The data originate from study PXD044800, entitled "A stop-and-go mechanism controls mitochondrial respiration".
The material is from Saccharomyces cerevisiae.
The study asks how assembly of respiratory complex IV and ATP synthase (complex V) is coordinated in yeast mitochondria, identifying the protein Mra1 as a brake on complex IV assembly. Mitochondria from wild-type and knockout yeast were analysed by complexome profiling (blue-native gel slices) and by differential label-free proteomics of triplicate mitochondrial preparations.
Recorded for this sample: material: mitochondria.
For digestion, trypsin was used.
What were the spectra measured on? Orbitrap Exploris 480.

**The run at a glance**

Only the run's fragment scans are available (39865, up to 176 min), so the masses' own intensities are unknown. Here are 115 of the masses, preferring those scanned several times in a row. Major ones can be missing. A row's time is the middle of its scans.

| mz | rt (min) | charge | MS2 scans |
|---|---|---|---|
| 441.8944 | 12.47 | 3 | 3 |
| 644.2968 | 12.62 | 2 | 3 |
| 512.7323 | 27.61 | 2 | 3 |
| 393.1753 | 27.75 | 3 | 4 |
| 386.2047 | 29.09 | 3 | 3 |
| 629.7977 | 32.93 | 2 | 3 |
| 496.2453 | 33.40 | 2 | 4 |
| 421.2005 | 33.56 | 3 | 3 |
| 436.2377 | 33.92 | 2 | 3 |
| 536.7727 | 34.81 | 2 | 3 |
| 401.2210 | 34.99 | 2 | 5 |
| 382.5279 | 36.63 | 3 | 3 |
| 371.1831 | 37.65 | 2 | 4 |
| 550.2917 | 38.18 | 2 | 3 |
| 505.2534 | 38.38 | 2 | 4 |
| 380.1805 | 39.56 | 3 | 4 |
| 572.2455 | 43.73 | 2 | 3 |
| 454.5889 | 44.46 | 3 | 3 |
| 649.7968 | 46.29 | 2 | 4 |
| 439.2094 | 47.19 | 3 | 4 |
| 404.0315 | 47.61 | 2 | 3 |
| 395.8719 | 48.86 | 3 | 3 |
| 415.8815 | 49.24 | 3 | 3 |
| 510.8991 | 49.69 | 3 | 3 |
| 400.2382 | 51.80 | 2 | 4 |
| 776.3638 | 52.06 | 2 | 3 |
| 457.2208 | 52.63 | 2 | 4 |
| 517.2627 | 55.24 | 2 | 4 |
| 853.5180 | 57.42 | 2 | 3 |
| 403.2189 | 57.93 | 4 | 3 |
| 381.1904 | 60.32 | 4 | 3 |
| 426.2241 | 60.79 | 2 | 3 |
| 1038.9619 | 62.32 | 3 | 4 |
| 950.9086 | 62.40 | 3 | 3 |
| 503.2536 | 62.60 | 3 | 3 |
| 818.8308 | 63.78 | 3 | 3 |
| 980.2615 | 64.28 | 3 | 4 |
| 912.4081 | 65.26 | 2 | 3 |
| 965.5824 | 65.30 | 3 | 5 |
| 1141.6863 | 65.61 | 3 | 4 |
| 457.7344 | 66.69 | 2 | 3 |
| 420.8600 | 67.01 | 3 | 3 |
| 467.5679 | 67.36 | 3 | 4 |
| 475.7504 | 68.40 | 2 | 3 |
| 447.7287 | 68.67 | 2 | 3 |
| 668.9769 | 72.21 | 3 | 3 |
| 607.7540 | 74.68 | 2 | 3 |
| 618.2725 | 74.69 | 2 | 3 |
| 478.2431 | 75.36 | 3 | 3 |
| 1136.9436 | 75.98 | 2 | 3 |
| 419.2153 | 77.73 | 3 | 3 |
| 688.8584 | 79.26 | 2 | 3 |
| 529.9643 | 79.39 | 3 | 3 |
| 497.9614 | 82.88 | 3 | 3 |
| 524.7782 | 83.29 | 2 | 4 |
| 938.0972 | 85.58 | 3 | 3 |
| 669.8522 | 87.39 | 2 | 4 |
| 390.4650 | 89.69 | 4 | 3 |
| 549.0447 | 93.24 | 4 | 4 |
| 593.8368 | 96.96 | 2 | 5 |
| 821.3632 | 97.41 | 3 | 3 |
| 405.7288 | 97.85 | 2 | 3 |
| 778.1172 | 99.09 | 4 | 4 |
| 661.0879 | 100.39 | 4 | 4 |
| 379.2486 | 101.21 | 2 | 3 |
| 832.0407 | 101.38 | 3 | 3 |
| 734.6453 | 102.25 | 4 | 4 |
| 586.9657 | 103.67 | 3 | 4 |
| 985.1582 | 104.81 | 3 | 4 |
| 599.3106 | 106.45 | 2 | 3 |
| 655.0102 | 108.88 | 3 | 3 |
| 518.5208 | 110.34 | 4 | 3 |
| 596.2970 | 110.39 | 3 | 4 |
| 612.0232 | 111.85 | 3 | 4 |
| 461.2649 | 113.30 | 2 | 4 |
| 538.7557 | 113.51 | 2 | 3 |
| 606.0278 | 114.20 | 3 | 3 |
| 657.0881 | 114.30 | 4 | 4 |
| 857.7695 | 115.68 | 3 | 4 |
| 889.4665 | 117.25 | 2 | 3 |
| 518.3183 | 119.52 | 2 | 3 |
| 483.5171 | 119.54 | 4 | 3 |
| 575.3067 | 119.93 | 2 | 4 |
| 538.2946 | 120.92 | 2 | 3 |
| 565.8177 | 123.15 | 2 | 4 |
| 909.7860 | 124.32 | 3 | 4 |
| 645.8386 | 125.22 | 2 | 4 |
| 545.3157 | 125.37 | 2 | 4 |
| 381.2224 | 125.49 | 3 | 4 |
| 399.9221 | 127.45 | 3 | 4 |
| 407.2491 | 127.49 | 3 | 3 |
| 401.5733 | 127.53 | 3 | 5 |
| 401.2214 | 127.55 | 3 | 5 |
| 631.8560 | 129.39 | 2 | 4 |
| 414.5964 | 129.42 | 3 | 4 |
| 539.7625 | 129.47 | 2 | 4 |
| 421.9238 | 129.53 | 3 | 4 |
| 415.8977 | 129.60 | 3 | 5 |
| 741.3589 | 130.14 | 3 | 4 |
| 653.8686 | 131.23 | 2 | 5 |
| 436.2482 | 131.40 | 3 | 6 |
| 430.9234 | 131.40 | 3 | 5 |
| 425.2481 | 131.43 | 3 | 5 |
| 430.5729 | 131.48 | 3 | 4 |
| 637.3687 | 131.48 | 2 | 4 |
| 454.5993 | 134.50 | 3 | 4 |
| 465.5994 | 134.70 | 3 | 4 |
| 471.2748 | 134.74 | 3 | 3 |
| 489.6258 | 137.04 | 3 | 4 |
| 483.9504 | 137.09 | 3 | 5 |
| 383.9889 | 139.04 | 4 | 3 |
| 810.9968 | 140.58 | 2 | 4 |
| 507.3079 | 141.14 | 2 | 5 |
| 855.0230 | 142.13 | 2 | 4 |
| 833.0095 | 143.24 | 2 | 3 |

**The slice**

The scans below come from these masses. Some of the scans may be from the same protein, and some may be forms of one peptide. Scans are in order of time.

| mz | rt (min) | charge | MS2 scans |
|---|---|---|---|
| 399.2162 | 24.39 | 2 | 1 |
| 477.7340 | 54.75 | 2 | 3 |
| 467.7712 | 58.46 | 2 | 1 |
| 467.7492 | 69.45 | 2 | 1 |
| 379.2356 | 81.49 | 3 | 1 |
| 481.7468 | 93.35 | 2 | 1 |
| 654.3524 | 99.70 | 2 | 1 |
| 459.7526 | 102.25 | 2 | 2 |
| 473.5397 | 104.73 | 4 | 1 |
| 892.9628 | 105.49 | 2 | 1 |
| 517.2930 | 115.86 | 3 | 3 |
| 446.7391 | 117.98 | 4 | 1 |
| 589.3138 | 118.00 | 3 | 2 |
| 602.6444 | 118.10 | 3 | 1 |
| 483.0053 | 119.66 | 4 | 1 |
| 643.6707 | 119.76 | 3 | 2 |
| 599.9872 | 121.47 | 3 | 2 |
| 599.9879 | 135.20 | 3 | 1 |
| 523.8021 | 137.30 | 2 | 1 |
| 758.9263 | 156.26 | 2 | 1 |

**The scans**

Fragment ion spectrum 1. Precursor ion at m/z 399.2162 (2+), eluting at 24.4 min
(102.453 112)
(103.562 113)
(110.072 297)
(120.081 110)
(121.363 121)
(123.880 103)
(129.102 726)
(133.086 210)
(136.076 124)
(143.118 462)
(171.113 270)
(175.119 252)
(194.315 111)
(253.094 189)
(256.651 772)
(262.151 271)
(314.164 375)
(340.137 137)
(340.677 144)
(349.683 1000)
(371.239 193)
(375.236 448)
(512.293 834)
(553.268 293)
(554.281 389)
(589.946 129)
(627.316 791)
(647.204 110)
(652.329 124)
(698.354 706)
Interpretation: VADHLSR
Reliability: 99%
Protein: Probable 2-methylcitrate dehydratase (PDH1, Q12428)
Matched peaks:
110.072: immonium H
143.118: a(2)
171.113: b(2)
175.119: y(1)
253.094: internal DH
256.651: y(4)^2
262.151: y(2)
314.164: y(5)^2
340.677: y(6)-H2O^2
349.683: y(6)^2
375.236: y(3)
512.293: y(4)
627.316: y(5)
698.354: y(6)

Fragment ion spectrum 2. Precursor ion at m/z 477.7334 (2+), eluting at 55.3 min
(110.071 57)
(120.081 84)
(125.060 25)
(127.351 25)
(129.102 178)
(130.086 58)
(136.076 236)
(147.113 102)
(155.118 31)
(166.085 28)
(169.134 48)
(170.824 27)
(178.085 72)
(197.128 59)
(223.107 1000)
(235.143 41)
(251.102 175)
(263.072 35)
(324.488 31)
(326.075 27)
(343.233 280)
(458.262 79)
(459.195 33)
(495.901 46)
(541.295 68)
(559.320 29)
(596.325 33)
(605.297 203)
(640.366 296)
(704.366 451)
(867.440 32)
Interpretation: SYVM(ox)DPVK
Reliability: 99%
Protein: Probable 2-methylcitrate dehydratase (PDH1, Q12428)
Matched peaks:
129.102: y(1)-H2O
130.086: y(1)-NH3
136.076: immonium Y
147.113: y(1)
169.134: internal PV-CO
197.128: internal PV
223.107: a(2)
251.102: b(2)
263.072: internal M(ox)D
343.233: y(3)
458.262: y(4)
459.195: internal VM(ox)DP
541.295: y(5)-CH4SO
605.297: y(5)
640.366: y(6)-CH4SO
704.366: y(6)

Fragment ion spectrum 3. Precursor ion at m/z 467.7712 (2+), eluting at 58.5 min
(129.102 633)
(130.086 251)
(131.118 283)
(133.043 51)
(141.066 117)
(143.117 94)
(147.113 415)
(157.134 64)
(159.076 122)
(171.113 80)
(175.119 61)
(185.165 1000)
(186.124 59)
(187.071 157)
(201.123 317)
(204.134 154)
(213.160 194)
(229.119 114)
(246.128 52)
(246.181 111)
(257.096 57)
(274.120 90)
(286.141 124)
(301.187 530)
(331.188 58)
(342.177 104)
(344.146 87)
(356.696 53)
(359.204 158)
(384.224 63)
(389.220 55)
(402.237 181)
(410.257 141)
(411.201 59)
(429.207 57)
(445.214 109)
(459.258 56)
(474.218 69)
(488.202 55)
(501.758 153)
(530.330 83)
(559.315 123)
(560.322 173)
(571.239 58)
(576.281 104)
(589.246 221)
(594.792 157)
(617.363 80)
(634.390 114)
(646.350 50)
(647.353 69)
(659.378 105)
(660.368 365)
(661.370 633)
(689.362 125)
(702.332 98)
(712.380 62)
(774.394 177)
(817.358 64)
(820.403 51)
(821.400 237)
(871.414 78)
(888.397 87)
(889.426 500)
Interpretation: N(deam)GKQFLVK
Reliability: 90%
Protein: Probable 2-methylcitrate dehydratase (PDH1, Q12428)
Matched peaks:
129.102: y(1)-H2O
130.086: y(1)-NH3
147.113: y(1)
246.181: y(2)
410.257: y(7)^2
411.201: b(4)-H2O
429.207: b(4)
459.258: parent-NH3^2
576.281: b(5)
617.363: y(5)-NH3
634.390: y(5)
661.370: a(6)
689.362: b(6)

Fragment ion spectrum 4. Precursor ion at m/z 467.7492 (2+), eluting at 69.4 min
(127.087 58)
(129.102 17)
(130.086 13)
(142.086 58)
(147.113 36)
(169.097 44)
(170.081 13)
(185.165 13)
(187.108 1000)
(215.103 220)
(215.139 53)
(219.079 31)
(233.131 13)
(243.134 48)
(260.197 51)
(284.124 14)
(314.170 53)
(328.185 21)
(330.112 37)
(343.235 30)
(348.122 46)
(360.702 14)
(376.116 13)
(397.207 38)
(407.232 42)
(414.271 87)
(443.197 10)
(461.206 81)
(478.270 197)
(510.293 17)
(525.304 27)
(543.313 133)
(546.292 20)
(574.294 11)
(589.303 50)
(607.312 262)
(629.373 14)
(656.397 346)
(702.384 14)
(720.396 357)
Interpretation: DVLEAM(ox)IK
Reliability: 99%
Protein: Probable 2-methylcitrate dehydratase (PDH1, Q12428)
Matched peaks:
129.102: y(1)-H2O
130.086: y(1)-NH3
147.113: y(1)
187.108: a(2)
215.103: b(2)
215.139: internal LE-CO
219.079: internal AM(ox)
243.134: internal LE
260.197: y(2)
314.170: internal LEA
328.185: b(3)
330.112: internal EAM(ox)-H2O
343.235: y(3)-CH4SO
348.122: internal EAM(ox)
360.702: y(6)^2
407.232: y(3)
414.271: y(4)-CH4SO
461.206: internal LEAM(ox)
478.270: y(4)
543.313: y(5)-CH4SO
589.303: y(5)-H2O
607.312: y(5)
656.397: y(6)-CH4SO
702.384: y(6)-H2O
720.396: y(6)

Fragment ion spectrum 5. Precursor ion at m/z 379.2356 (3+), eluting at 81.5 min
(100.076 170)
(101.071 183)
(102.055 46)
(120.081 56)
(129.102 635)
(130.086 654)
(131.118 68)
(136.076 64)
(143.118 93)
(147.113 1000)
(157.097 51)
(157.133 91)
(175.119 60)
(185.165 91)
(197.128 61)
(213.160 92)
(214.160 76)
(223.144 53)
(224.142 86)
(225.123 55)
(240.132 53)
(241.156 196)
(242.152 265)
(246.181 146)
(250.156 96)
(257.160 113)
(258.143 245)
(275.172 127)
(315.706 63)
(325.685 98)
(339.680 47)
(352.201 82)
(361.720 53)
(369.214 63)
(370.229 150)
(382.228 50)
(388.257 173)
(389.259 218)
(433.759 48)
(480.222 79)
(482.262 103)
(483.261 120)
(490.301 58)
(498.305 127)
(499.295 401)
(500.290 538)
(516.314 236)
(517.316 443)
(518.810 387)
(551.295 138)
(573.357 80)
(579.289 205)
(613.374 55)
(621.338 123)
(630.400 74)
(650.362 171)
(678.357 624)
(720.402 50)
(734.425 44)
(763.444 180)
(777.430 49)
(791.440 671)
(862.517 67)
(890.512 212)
Interpretation: VGLDH(cam)VVLVK
Reliability: 30%
Runners-up: VGLD(cam)HVVLVK, probability 10%
Positional isomers that this scan does not fully resolve.
Protein: Probable 2-methylcitrate dehydratase (PDH1, Q12428), if the peptide is right
Matched peaks under the best match:
129.102: a(2)
130.086: y(1)-NH3
147.113: y(1)
157.097: b(2)
246.181: y(2)
339.680: b(6)^2
433.759: y(7)^2
480.222: internal GLDH(cam)
490.301: y(8)^2
518.810: y(9)^2
551.295: a(5)
579.289: b(5)
650.362: a(6)
678.357: b(6)
777.430: b(7)
862.517: a(8)
890.512: b(8)

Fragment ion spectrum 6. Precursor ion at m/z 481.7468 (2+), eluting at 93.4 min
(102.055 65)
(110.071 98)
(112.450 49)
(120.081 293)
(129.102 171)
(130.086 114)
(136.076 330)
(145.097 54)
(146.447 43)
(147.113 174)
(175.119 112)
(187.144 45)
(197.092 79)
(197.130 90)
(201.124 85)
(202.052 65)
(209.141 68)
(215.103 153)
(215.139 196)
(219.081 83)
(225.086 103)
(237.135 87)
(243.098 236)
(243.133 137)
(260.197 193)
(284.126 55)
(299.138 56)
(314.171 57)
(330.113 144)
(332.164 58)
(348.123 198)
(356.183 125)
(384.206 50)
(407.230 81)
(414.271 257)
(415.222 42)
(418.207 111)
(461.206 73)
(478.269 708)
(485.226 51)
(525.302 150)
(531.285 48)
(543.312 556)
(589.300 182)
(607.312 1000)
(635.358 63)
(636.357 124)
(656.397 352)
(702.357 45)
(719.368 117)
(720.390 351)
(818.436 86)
Against scan 4, the neutral mass is about 28.00 Da heavier. The peaks in common include that scan's y(1), y(2), y(3), y(4), y(5) and y(6). Shifted by that mass: that scan's b(2) to 243.098, b(3) to 356.183.
Interpretation: (fo)-DVLEAM(ox)IK
Reliability: 85%
Protein: Probable 2-methylcitrate dehydratase (PDH1, Q12428)
Matched peaks:
102.055: immonium E
129.102: y(1)-H2O
130.086: y(1)-NH3
147.113: y(1)
215.103: a(2)
215.139: internal LE-CO
219.081: internal AM(ox)
225.086: b(2)-H2O
243.098: b(2)
243.133: internal LE
260.197: y(2)
314.171: internal LEA
330.113: internal EAM(ox)-H2O
332.164: internal AM(ox)I
348.123: internal EAM(ox)
356.183: b(3)
407.230: y(3)
414.271: y(4)-CH4SO
461.206: internal LEAM(ox)
478.269: y(4)
485.226: b(4)
543.312: y(5)-CH4SO
589.300: y(5)-H2O
607.312: y(5)
656.397: y(6)-CH4SO
720.390: y(6)

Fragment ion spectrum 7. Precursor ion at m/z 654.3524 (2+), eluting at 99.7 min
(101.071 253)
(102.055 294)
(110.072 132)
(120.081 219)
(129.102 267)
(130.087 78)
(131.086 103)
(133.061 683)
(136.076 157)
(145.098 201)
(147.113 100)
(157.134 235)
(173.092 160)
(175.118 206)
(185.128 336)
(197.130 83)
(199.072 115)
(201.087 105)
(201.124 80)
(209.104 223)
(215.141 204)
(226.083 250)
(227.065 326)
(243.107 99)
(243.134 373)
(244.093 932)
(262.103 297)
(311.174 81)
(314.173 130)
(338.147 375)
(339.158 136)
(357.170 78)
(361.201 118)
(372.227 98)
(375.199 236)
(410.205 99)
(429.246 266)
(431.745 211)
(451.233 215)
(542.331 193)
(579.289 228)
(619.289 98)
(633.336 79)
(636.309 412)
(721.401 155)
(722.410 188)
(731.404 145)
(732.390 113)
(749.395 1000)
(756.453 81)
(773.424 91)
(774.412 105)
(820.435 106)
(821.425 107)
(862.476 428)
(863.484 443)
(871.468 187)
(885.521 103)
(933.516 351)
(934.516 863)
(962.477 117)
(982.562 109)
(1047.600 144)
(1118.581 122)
Interpretation: AHEIQGIIALEN
Reliability: 99%
Protein: Probable 2-methylcitrate dehydratase (PDH1, Q12428)
Matched peaks:
101.071: immonium Q
102.055: immonium E
110.072: immonium H
133.061: y(1)
157.134: internal IA-CO
185.128: internal IA
209.104: b(2)
215.141: internal EI-CO
243.134: internal EI
244.093: y(2)-H2O
262.103: y(2)
314.173: internal ALE
338.147: b(3)
375.199: b(7)^2
431.745: b(8)^2
451.233: b(4)
579.289: b(5)
619.289: b(6)-NH3
636.309: b(6)
721.401: a(7)
749.395: b(7)
862.476: b(8)
863.484: b(8) M+1
933.516: b(9)

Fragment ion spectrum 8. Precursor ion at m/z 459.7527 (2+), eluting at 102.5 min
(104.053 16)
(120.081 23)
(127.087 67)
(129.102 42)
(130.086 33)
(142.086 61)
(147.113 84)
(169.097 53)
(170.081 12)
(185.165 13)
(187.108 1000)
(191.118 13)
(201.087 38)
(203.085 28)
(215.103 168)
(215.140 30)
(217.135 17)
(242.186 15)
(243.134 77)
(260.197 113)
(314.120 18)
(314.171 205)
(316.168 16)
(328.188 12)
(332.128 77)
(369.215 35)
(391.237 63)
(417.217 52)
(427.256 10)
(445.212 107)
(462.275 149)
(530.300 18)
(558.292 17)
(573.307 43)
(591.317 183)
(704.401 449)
Relative to scan 4, this peptide measures about 15.99 Da lighter. The peaks in common include that scan's b(2), b(3), y(1) and y(2). Shifted by that mass: that scan's y(3) to 391.237, y(4) to 462.275, y(5) to 591.317, y(6) to 704.401.
Interpretation: DVLEAMIK
Reliability: 99%
Protein: Probable 2-methylcitrate dehydratase (PDH1, Q12428)
Matched peaks:
104.053: immonium M
129.102: y(1)-H2O
130.086: y(1)-NH3
147.113: y(1)
187.108: a(2)
201.087: internal EA
203.085: internal AM
215.103: b(2)
215.140: internal LE-CO
242.186: y(2)-H2O
243.134: internal LE
260.197: y(2)
314.120: internal EAM-H2O
314.171: internal LEA
316.168: internal AMI
328.188: b(3)
332.128: internal EAM
391.237: y(3)
445.212: internal LEAM
462.275: y(4)
573.307: y(5)-H2O
591.317: y(5)
704.401: y(6)

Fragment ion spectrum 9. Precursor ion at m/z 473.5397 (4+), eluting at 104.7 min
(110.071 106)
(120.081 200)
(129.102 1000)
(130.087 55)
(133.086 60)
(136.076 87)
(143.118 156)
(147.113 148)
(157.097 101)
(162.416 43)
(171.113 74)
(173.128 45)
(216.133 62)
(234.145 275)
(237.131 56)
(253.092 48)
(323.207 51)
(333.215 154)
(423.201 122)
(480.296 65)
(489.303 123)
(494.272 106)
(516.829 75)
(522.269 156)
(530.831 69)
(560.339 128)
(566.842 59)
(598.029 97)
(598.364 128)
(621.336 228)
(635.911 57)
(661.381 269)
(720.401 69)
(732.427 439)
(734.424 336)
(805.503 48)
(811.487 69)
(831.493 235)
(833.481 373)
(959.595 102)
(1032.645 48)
Interpretation: VGLDHVVLVKVATAGVVSK
Reliability: 99%
Protein: Probable 2-methylcitrate dehydratase (PDH1, Q12428)
Matched peaks:
110.071: immonium H
129.102: a(2)
130.087: y(1)-NH3
143.118: internal GL-CO
147.113: y(1)
157.097: b(2)
171.113: internal GL
216.133: y(2)-H2O
234.145: y(2)
253.092: internal DH
333.215: y(3)
423.201: internal GLDH
480.296: y(10)^2
489.303: y(5)
494.272: a(5)
522.269: b(5)
530.831: b(10)^2
560.339: y(6)
598.029: y(18)^3
598.364: y(18)^3 M+1
621.336: b(6)
635.911: y(13)^2
661.381: y(7)
720.401: b(7)
732.427: y(8)
811.487: y(16)^2
831.493: y(9)
833.481: b(8)
959.595: y(10)

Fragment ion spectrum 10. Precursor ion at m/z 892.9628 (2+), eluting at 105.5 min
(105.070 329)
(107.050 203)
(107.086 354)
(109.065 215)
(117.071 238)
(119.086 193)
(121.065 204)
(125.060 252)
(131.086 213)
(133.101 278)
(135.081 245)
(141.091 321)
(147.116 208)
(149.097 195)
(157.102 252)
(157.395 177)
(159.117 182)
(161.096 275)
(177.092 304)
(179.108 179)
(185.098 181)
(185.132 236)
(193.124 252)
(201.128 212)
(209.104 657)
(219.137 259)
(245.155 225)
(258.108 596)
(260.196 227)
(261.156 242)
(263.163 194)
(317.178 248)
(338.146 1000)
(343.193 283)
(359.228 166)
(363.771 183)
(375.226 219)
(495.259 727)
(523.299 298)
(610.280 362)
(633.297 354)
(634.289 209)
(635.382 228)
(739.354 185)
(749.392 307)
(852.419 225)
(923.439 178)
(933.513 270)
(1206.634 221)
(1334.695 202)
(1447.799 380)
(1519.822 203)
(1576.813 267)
Relative to scan 7, the neutral mass is about 477.22 Da heavier. The peaks in common include that scan's b(2), b(3), b(7) and b(9). Shifted by that mass: scan 7's y(1) to 610.280 (y(5) here).
Interpretation: AHEIQGIIALEN(deam)SFNK
Reliability: 98%
Protein: Probable 2-methylcitrate dehydratase (PDH1, Q12428)
Matched peaks:
209.104: b(2)
261.156: y(2)
338.146: b(3)
495.259: y(4)
610.280: y(5)
749.392: b(7)
852.419: y(7)
923.439: y(8)
933.513: b(9)
1206.634: y(11)
1334.695: y(12)
1447.799: y(13)
1576.813: y(14)

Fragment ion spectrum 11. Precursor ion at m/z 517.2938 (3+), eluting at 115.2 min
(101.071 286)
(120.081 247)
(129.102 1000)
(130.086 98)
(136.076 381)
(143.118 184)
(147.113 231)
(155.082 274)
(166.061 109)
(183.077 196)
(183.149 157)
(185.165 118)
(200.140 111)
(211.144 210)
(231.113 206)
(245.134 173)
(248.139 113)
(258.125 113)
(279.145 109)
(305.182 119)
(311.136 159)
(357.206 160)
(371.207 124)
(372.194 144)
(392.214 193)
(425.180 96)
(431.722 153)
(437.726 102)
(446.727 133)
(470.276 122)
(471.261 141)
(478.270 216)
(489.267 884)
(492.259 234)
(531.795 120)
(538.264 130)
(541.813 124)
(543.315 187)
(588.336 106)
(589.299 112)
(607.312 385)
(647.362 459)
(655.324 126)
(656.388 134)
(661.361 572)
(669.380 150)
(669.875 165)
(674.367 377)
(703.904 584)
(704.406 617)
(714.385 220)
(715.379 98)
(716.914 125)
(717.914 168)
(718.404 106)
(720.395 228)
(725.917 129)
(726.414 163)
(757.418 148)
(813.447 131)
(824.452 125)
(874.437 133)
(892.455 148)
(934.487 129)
Compared with scan 4, this peptide measures about 615.38 Da heavier. Shared peaks include that scan's y(1), y(4), y(5) and y(6).
Interpretation: QFLVKDVLEAM(ox)IK
Reliability: 99%
Protein: Probable 2-methylcitrate dehydratase (PDH1, Q12428)
Matched peaks:
101.071: a(1)
120.081: immonium F
129.102: y(1)-H2O
130.086: y(1)-NH3
147.113: y(1)
248.139: a(2)
258.125: b(2)-H2O
357.206: b(6)-H2O^2
371.207: b(3)-H2O
372.194: b(3)-NH3
470.276: b(4)-H2O
471.261: b(4)-NH3
478.270: y(4)
531.795: y(9)^2
543.315: y(5)-CH4SO
589.299: y(5)-H2O
607.312: y(5)
714.385: b(6)-NH3
720.395: y(6)
813.447: b(7)-NH3
934.487: y(8)

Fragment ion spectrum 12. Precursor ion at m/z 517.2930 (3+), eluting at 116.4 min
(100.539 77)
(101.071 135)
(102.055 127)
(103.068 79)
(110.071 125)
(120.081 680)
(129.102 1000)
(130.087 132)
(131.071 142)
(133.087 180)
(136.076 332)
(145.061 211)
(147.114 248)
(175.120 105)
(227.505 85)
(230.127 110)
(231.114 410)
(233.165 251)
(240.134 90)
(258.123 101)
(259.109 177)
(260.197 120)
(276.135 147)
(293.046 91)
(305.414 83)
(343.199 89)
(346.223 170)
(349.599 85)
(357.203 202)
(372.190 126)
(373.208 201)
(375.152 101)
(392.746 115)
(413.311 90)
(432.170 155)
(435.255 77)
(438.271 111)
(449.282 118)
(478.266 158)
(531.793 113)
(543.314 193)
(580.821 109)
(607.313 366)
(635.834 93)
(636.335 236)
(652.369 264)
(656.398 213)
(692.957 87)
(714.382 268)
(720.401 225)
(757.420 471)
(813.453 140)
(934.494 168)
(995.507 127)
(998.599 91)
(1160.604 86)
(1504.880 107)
Same precursor as scan 11. Recurring here: that scan's y(1), y(4), y(5), y(6), y(8) and y(9)^2.
Interpretation: QFLVKDVLEAM(ox)IK
Reliability: 99%
Protein: Probable 2-methylcitrate dehydratase (PDH1, Q12428)
Matched peaks:
101.071: a(1)
102.055: immonium E
120.081: immonium F
129.102: y(1)-H2O
130.087: y(1)-NH3
147.114: y(1)
258.123: b(2)-H2O
259.109: b(2)-NH3
260.197: y(2)
276.135: b(2)
343.199: internal VKD
357.203: b(6)-H2O^2
372.190: b(3)-NH3
478.266: y(4)
531.793: y(9)^2
543.314: y(5)-CH4SO
607.313: y(5)
656.398: y(6)-CH4SO
714.382: b(6)-NH3
720.401: y(6)
813.453: b(7)-NH3
934.494: y(8)

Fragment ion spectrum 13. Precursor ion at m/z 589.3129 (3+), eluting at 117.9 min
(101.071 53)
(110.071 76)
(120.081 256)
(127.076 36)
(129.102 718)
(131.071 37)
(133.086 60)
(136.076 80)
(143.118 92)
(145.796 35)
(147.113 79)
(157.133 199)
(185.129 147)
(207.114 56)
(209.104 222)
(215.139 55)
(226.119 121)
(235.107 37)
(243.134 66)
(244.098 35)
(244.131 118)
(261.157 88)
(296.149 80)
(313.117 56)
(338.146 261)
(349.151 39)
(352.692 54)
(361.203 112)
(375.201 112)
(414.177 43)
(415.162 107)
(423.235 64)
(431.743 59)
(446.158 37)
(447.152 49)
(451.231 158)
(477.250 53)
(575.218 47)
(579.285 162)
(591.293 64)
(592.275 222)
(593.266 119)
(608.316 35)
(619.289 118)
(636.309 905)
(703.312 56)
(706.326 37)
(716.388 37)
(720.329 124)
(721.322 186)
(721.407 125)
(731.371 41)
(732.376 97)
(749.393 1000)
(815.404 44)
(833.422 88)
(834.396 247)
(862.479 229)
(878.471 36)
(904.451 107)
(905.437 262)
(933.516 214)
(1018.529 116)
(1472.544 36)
Relative to scan 10, this peptide measures about 18.99 Da lighter. Shared peaks include scan 10's b(2), b(3), b(7), b(9) and y(2). Moved by the same mass: scan 10's y(5) to 591.293, y(7) to 833.422, y(8) to 904.451.
Interpretation: AHEIQGIIALENS(-h2o)FNK
Reliability: 85%
Protein: Probable 2-methylcitrate dehydratase (PDH1, Q12428)
Matched peaks:
101.071: immonium Q
110.071: immonium H
120.081: immonium F
129.102: y(1)-H2O
147.113: y(1)
157.133: internal IA-CO
185.129: internal IA
209.104: b(2)
215.139: internal EI-CO
226.119: b(4)^2
243.134: internal EI
244.131: y(2)-NH3
261.157: y(2)
296.149: y(5)^2
313.117: internal ENS(-h2o)
338.146: b(3)
375.201: b(7)^2
423.235: b(8)-NH3^2
431.743: b(8)^2
451.231: b(4)
477.250: y(4)
579.285: b(5)
591.293: y(5)
608.316: a(6)
619.289: b(6)-NH3
636.309: b(6)
703.312: y(6)-NH3
720.329: y(6)
732.376: b(7)-NH3
749.393: b(7)
815.404: y(7)-H2O
833.422: y(7)
862.479: b(8)
904.451: y(8)
933.516: b(9)

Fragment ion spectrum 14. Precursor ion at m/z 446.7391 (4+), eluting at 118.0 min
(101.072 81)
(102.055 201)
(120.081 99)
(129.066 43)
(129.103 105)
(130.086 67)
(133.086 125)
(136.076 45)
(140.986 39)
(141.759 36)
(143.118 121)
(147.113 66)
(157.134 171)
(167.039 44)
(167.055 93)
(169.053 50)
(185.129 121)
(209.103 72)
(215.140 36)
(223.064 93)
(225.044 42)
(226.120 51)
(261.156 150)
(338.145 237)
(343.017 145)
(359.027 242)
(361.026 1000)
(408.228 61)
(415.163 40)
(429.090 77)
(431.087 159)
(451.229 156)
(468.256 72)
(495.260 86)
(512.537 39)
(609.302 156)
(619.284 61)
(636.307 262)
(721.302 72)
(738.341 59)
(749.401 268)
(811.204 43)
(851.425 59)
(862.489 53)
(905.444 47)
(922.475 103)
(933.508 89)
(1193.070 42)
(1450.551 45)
Relative to scan 10, this peptide measures about 0.98 Da lighter. The peaks in common include scan 10's b(2), b(3), b(7), b(9), y(2) and y(4). Moved by the same mass: scan 10's y(5) to 609.302, y(7) to 851.425, y(8) to 922.475.
Interpretation: AHEIQGIIALENSFNK
Reliability: 99%
Protein: Probable 2-methylcitrate dehydratase (PDH1, Q12428)
Matched peaks:
101.072: immonium Q
102.055: immonium E
120.081: immonium F
129.103: y(1)-H2O
130.086: y(1)-NH3
147.113: y(1)
157.134: internal IA-CO
185.129: internal IA
209.103: b(2)
226.120: b(4)^2
261.156: y(2)
338.145: b(3)
408.228: y(3)
451.229: b(4)
495.260: y(4)
609.302: y(5)
619.284: b(6)-NH3
636.307: b(6)
721.302: y(6)-NH3
738.341: y(6)
749.401: b(7)
851.425: y(7)
862.489: b(8)
905.444: y(8)-NH3
922.475: y(8)
933.508: b(9)

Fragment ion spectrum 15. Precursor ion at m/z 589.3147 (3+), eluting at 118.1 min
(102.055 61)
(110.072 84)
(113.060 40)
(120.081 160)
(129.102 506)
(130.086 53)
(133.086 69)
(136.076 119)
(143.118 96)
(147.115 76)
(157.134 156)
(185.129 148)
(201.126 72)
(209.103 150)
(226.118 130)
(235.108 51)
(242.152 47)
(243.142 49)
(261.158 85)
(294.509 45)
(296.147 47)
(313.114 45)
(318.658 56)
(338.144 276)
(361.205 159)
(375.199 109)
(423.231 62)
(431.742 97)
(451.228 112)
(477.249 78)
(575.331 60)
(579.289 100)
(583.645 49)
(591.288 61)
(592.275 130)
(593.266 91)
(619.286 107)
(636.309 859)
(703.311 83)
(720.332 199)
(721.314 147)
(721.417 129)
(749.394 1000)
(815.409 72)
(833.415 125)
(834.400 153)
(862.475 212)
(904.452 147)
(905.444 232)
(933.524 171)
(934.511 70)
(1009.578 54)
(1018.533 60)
The same precursor as scan 13 and at about the same time. Shared peaks include scan 13's y(1), y(2), y(4), y(5), y(5)^2, y(6), y(7) and y(8).
Interpretation: AHEIQGIIALENS(-h2o)FNK
Reliability: 80%
Protein: Probable 2-methylcitrate dehydratase (PDH1, Q12428), if the peptide is right
Matched peaks:
102.055: immonium E
110.072: immonium H
120.081: immonium F
129.102: y(1)-H2O
130.086: y(1)-NH3
147.115: y(1)
157.134: internal IA-CO
185.129: internal IA
209.103: b(2)
226.118: b(4)^2
261.158: y(2)
296.147: y(5)^2
313.114: internal ENS(-h2o)
318.658: b(6)^2
338.144: b(3)
375.199: b(7)^2
423.231: b(8)-NH3^2
431.742: b(8)^2
451.228: b(4)
477.249: y(4)
579.289: b(5)
591.288: y(5)
619.286: b(6)-NH3
636.309: b(6)
703.311: y(6)-NH3
720.332: y(6)
749.394: b(7)
815.409: y(7)-H2O
833.415: y(7)
862.475: b(8)
904.452: y(8)
933.524: b(9)

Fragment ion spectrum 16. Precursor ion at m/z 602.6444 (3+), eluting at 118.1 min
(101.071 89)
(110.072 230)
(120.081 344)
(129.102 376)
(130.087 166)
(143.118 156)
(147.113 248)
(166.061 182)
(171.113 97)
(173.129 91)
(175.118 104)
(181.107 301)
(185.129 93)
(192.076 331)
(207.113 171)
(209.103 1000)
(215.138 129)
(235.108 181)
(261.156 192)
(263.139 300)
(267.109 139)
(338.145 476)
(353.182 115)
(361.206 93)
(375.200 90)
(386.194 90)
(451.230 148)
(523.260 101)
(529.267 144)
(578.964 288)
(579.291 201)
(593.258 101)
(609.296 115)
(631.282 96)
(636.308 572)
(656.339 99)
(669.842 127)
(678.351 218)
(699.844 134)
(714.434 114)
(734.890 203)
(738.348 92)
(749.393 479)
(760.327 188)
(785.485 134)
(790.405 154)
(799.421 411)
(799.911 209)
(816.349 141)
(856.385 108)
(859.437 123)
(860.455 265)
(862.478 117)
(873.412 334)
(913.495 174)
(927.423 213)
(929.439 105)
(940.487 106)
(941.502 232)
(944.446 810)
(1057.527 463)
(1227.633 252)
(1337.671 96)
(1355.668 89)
Relative to scan 14, this peptide measures about 21.98 Da heavier. Recurring here: that scan's b(3), b(4), b(6), b(7), b(8), y(1), y(2) and y(5). Shifted by that mass: that scan's y(6) to 760.327, y(7) to 873.412, y(8) to 944.446.
Interpretation: AHEIQGIIALENSFNK, carrying a sodium ion in place of a proton (+21.982 Da) at an undetermined site
Reliability: 90%
Protein: Probable 2-methylcitrate dehydratase (PDH1, Q12428)
Matched peaks:
101.071: immonium Q
110.072: immonium H
120.081: immonium F
129.102: y(1)-H2O
130.087: y(1)-NH3
143.118: internal GI-CO
147.113: y(1)
171.113: internal GI
181.107: a(2)
185.129: internal IA
207.113: internal SF-CO
209.103: b(2)
235.108: internal SF
261.156: y(2)
267.109: internal HE
338.145: b(3)
375.200: b(7)^2
451.230: b(4)
529.267: y(9)^2
578.964: y(15)^3
579.291: b(5)
609.296: y(5)
636.308: b(6)
656.339: b(12)^2
669.842: y(12)-NH3^2
678.351: y(12)^2
699.844: b(13)^2
734.890: y(13)^2
749.393: b(7)
760.327: y(6)
790.405: y(14)-H2O^2
799.421: y(14)^2
856.385: y(7)-NH3
859.437: y(15)-NH3^2
862.478: b(8)
873.412: y(7)
927.423: y(8)-NH3
944.446: y(8)
1057.527: y(9)
1227.633: y(11)
1337.671: y(12)-H2O

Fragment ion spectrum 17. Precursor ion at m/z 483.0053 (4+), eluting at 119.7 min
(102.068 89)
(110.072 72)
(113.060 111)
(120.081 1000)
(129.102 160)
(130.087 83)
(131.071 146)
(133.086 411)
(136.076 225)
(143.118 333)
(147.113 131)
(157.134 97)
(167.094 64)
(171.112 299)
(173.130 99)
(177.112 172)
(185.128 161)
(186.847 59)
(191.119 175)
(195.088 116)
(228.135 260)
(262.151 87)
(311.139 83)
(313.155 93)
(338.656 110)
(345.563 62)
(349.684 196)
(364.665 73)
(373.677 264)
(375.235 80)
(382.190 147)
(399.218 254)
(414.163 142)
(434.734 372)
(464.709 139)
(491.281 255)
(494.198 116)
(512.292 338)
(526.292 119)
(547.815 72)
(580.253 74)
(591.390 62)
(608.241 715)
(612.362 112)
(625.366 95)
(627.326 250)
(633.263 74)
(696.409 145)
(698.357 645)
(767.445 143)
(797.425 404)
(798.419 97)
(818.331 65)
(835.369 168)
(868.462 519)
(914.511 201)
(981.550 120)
Relative to scan 1, this peptide measures about 1131.57 Da heavier. Recurring here: scan 1's y(2), y(3), y(4), y(5), y(6) and y(6)^2.
Interpretation: GHPSDNLGGILAVADHLSR
Reliability: 99%
Protein: Probable 2-methylcitrate dehydratase (PDH1, Q12428)
Matched peaks:
110.072: immonium H
143.118: internal LG-CO
157.134: internal LA-CO
167.094: a(2)
171.112: internal LG
185.128: internal LA
195.088: b(2)
228.135: internal NL
262.151: y(2)
349.684: y(6)^2
375.235: y(3)
399.218: y(7)^2
414.163: internal PSDN
434.734: y(8)^2
491.281: y(9)^2
494.198: b(5)
512.292: y(4)
547.815: y(10)^2
608.241: b(6)
627.326: y(5)
698.357: y(6)
797.425: y(7)
835.369: b(9)
868.462: y(8)
981.550: y(9)

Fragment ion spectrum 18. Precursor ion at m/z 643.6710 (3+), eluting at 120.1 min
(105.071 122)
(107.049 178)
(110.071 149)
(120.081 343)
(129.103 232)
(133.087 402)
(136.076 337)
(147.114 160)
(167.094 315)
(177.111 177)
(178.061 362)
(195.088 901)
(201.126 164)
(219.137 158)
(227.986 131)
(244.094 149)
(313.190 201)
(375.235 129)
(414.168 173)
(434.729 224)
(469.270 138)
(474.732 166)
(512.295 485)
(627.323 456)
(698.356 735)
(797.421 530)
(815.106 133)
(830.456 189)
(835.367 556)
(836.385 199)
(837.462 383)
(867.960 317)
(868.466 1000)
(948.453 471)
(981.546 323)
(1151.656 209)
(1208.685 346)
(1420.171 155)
The same neutral mass as scan 17, in a different charge state and at about the same time. Recurring here: scan 17's y(3), y(4), y(5), y(6), y(7), y(8), y(8)^2 and y(9).
Interpretation: GHPSDNLGGILAVADHLSR
Reliability: 99%
Protein: Probable 2-methylcitrate dehydratase (PDH1, Q12428)
Matched peaks:
110.071: immonium H
167.094: a(2)
195.088: b(2)
375.235: y(3)
434.729: y(8)^2
474.732: b(10)^2
512.295: y(4)
627.323: y(5)
698.356: y(6)
797.421: y(7)
835.367: b(9)
867.960: y(17)^2
868.466: y(8)
948.453: b(10)
981.546: y(9)
1151.656: y(11)
1208.685: y(12)

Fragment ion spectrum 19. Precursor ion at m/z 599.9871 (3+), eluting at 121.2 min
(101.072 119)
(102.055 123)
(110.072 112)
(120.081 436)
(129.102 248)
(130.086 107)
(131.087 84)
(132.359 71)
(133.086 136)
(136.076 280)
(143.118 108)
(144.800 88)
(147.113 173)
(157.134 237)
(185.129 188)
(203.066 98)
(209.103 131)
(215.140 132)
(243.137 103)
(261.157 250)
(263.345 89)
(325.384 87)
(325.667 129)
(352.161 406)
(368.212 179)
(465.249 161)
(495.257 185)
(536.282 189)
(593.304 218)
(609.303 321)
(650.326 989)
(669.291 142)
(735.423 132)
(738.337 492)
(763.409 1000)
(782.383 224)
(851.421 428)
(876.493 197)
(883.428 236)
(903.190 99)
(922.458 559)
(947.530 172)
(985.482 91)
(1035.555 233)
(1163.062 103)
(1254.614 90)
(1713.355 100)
Relative to scan 14, this peptide measures about 14.01 Da heavier. The peaks in common include scan 14's b(2), y(1), y(2), y(4), y(5), y(6), y(7) and y(8). Moved by the same mass: scan 14's b(3) to 352.161, b(4) to 465.249, b(6) to 650.326, b(7) to 763.409, b(8) to 876.493.
Interpretation: AHE(me)IQGIIALENSFNK
Reliability: 90%
Protein: Probable 2-methylcitrate dehydratase (PDH1, Q12428)
Matched peaks:
101.072: immonium Q
102.055: immonium E
110.072: immonium H
120.081: immonium F
129.102: y(1)-H2O
130.086: y(1)-NH3
147.113: y(1)
157.134: internal IA-CO
185.129: internal IA
209.103: b(2)
261.157: y(2)
325.667: b(6)^2
352.161: b(3)
465.249: b(4)
495.257: y(4)
593.304: b(5)
609.303: y(5)
650.326: b(6)
738.337: y(6)
763.409: b(7)
851.421: y(7)
876.493: b(8)
922.458: y(8)
947.530: b(9)
1035.555: y(9)

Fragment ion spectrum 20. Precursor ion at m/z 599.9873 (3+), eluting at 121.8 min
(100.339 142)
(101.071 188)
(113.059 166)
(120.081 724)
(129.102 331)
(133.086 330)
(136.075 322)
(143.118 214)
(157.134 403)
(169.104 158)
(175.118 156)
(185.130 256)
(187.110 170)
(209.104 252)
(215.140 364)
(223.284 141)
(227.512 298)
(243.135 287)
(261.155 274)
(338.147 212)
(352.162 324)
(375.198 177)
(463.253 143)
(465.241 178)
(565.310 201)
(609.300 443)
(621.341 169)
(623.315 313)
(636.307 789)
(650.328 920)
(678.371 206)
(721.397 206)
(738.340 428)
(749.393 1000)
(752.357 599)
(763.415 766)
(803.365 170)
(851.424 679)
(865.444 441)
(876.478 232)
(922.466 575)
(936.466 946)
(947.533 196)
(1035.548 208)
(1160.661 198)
Same precursor as scan 19. The peaks in common include that scan's b(7), b(9), y(2), y(5), y(6), y(7), y(8) and y(9).
Interpretation: AHE(me)IQGIIALENSFNK
Reliability: 85%
Protein: Probable 2-methylcitrate dehydratase (PDH1, Q12428)
Matched peaks:
101.071: immonium Q
120.081: immonium F
129.102: y(1)-H2O
209.104: b(2)
261.155: y(2)
352.162: b(3)
465.241: b(4)
609.300: y(5)
650.328: b(6)
738.340: y(6)
763.415: b(7)
851.424: y(7)
922.466: y(8)
947.533: b(9)
1035.548: y(9)

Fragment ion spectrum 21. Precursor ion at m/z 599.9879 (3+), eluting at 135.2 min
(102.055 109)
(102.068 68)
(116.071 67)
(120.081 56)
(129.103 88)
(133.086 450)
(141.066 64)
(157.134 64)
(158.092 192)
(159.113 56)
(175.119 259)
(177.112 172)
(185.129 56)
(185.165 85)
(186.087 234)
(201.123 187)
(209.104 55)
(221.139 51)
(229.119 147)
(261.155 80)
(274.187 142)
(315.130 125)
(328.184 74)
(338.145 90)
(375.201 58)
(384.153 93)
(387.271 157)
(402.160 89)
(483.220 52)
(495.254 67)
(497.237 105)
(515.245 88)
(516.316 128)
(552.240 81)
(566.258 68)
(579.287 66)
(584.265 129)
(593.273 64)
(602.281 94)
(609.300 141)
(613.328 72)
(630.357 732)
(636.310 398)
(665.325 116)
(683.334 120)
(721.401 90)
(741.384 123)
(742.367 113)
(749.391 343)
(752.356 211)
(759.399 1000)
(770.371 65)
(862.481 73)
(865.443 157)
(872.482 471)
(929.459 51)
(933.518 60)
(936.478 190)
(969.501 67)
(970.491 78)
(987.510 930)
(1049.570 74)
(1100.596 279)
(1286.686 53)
Same precursor as scan 20, but 13 min later. A modification may sit on another residue here, which would move the fragments between the two sites. Recurring here: that scan's b(2), y(2) and y(5).
Interpretation: AHEIQGIIALE(me)NSFNK
Reliability: 90%
Protein: Probable 2-methylcitrate dehydratase (PDH1, Q12428)
Matched peaks:
102.055: immonium E
120.081: immonium F
129.103: y(1)-H2O
209.104: b(2)
261.155: y(2)
328.184: internal ALE(me)
338.145: b(3)
375.201: b(7)^2
495.254: y(4)
579.287: b(5)
609.300: y(5)
636.310: b(6)
721.401: a(7)
749.391: b(7)
752.356: y(6)
862.481: b(8)
865.443: y(7)
933.518: b(9)
936.478: y(8)
1049.570: y(9)
1286.686: b(12)-NH3

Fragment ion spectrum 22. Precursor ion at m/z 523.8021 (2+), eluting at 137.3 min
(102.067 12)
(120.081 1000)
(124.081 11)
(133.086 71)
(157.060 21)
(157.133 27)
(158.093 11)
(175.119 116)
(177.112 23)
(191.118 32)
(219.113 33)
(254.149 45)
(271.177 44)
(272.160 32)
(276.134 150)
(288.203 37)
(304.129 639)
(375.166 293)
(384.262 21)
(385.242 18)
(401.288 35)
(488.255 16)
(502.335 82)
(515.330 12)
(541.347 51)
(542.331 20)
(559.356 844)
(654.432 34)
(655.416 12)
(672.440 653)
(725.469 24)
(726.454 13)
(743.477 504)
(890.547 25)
Interpretation: (fo)-GAFAIGTLIR
Reliability: 90%
Protein: Probable 2-methylcitrate dehydratase (PDH1, Q12428)
Matched peaks:
120.081: immonium F
157.060: b(2)
158.093: y(1)-NH3
175.119: y(1)
191.118: internal AF-CO
219.113: internal AF
254.149: internal IGT-H2O
271.177: y(2)-NH3
272.160: internal IGT
276.134: a(3)
288.203: y(2)
304.129: b(3)
375.166: b(4)
384.262: y(3)-NH3
385.242: internal IGTL
401.288: y(3)
488.255: b(5)
502.335: y(4)
541.347: y(5)-H2O
542.331: y(5)-NH3
559.356: y(5)
654.432: y(6)-H2O
655.416: y(6)-NH3
672.440: y(6)
725.469: y(7)-H2O
726.454: y(7)-NH3
743.477: y(7)
890.547: y(8)

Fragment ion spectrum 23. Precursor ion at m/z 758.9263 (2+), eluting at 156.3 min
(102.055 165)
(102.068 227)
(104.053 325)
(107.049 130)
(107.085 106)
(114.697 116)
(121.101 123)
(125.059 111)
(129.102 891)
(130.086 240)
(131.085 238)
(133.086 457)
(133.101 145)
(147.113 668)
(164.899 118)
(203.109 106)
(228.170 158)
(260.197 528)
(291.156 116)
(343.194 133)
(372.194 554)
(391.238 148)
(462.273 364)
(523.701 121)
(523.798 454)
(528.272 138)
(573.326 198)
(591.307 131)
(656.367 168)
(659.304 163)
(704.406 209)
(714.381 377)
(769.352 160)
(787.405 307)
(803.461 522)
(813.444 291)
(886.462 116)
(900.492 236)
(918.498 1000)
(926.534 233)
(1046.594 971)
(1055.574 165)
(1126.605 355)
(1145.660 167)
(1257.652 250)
Relative to scan 8, this peptide measures about 598.35 Da heavier. Shared peaks include scan 8's y(1), y(2), y(3), y(4), y(5) and y(6). Shifted by that mass: scan 8's b(2) to 813.444 (b(7) here), b(3) to 926.534 (b(8) here).
Interpretation: (pyro)-QFLVKDVLEAMIK
Reliability: 99%
Protein: Probable 2-methylcitrate dehydratase (PDH1, Q12428)
Matched peaks:
102.055: immonium E
104.053: immonium M
129.102: y(1)-H2O
130.086: y(1)-NH3
147.113: y(1)
228.170: internal VK
260.197: y(2)
343.194: internal VKD
372.194: b(3)
391.238: y(3)
462.273: y(4)
523.798: y(9)^2
573.326: y(10)^2
591.307: y(5)
704.406: y(6)
714.381: b(6)
803.461: y(7)
813.444: b(7)
900.492: y(8)-H2O
918.498: y(8)
926.534: b(8)
1046.594: y(9)
1055.574: b(9)
1126.605: b(10)
1145.660: y(10)
1257.652: b(11)

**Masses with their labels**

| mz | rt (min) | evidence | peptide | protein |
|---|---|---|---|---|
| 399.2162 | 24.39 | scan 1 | VADHLSR | PDH1 |
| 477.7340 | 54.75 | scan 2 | SYVM(ox)DPVK | PDH1 |
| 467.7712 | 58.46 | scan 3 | N(deam)GKQFLVK | PDH1 |
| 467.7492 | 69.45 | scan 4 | DVLEAM(ox)IK | PDH1 |
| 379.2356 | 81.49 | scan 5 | VGLDH(cam)VVLVK (only a guess) | PDH1, if the peptide is right |
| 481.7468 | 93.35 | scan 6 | (fo)-DVLEAM(ox)IK | PDH1 |
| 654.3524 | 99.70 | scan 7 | AHEIQGIIALEN | PDH1 |
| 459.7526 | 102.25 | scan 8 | DVLEAMIK | PDH1 |
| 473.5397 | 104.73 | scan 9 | VGLDHVVLVKVATAGVVSK | PDH1 |
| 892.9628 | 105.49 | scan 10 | AHEIQGIIALEN(deam)SFNK | PDH1 |
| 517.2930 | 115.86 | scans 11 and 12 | QFLVKDVLEAM(ox)IK | PDH1 |
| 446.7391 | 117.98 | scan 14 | AHEIQGIIALENSFNK | PDH1 |
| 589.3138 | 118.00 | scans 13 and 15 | AHEIQGIIALENS(-h2o)FNK | PDH1 |
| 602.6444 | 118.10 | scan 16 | AHEIQGIIALENSFNK and a sodium ion in place of a proton (+21.982 Da), position not fixed by the fragments | PDH1 |
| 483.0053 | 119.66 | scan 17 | GHPSDNLGGILAVADHLSR | PDH1 |
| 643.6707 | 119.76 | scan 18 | GHPSDNLGGILAVADHLSR | PDH1 |
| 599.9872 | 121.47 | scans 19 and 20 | AHE(me)IQGIIALENSFNK | PDH1 |
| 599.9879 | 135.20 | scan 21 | AHEIQGIIALE(me)NSFNK | PDH1 |
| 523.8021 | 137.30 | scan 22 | (fo)-GAFAIGTLIR | PDH1 |
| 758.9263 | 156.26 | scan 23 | (pyro)-QFLVKDVLEAMIK | PDH1 |

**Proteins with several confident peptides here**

- Scans 1, 2, 3, 4, 6, 7, 8, 9, 10, 11, 12, 13, 14, 16, 17, 18, 19, 20, 21, 22 and 23: 10 peptides of Probable 2-methylcitrate dehydratase (PDH1, Q12428). These scans cover residues 105-122, 136-154 and 163-213 of its 516 residues. Scans 5 and 15 may belong here too.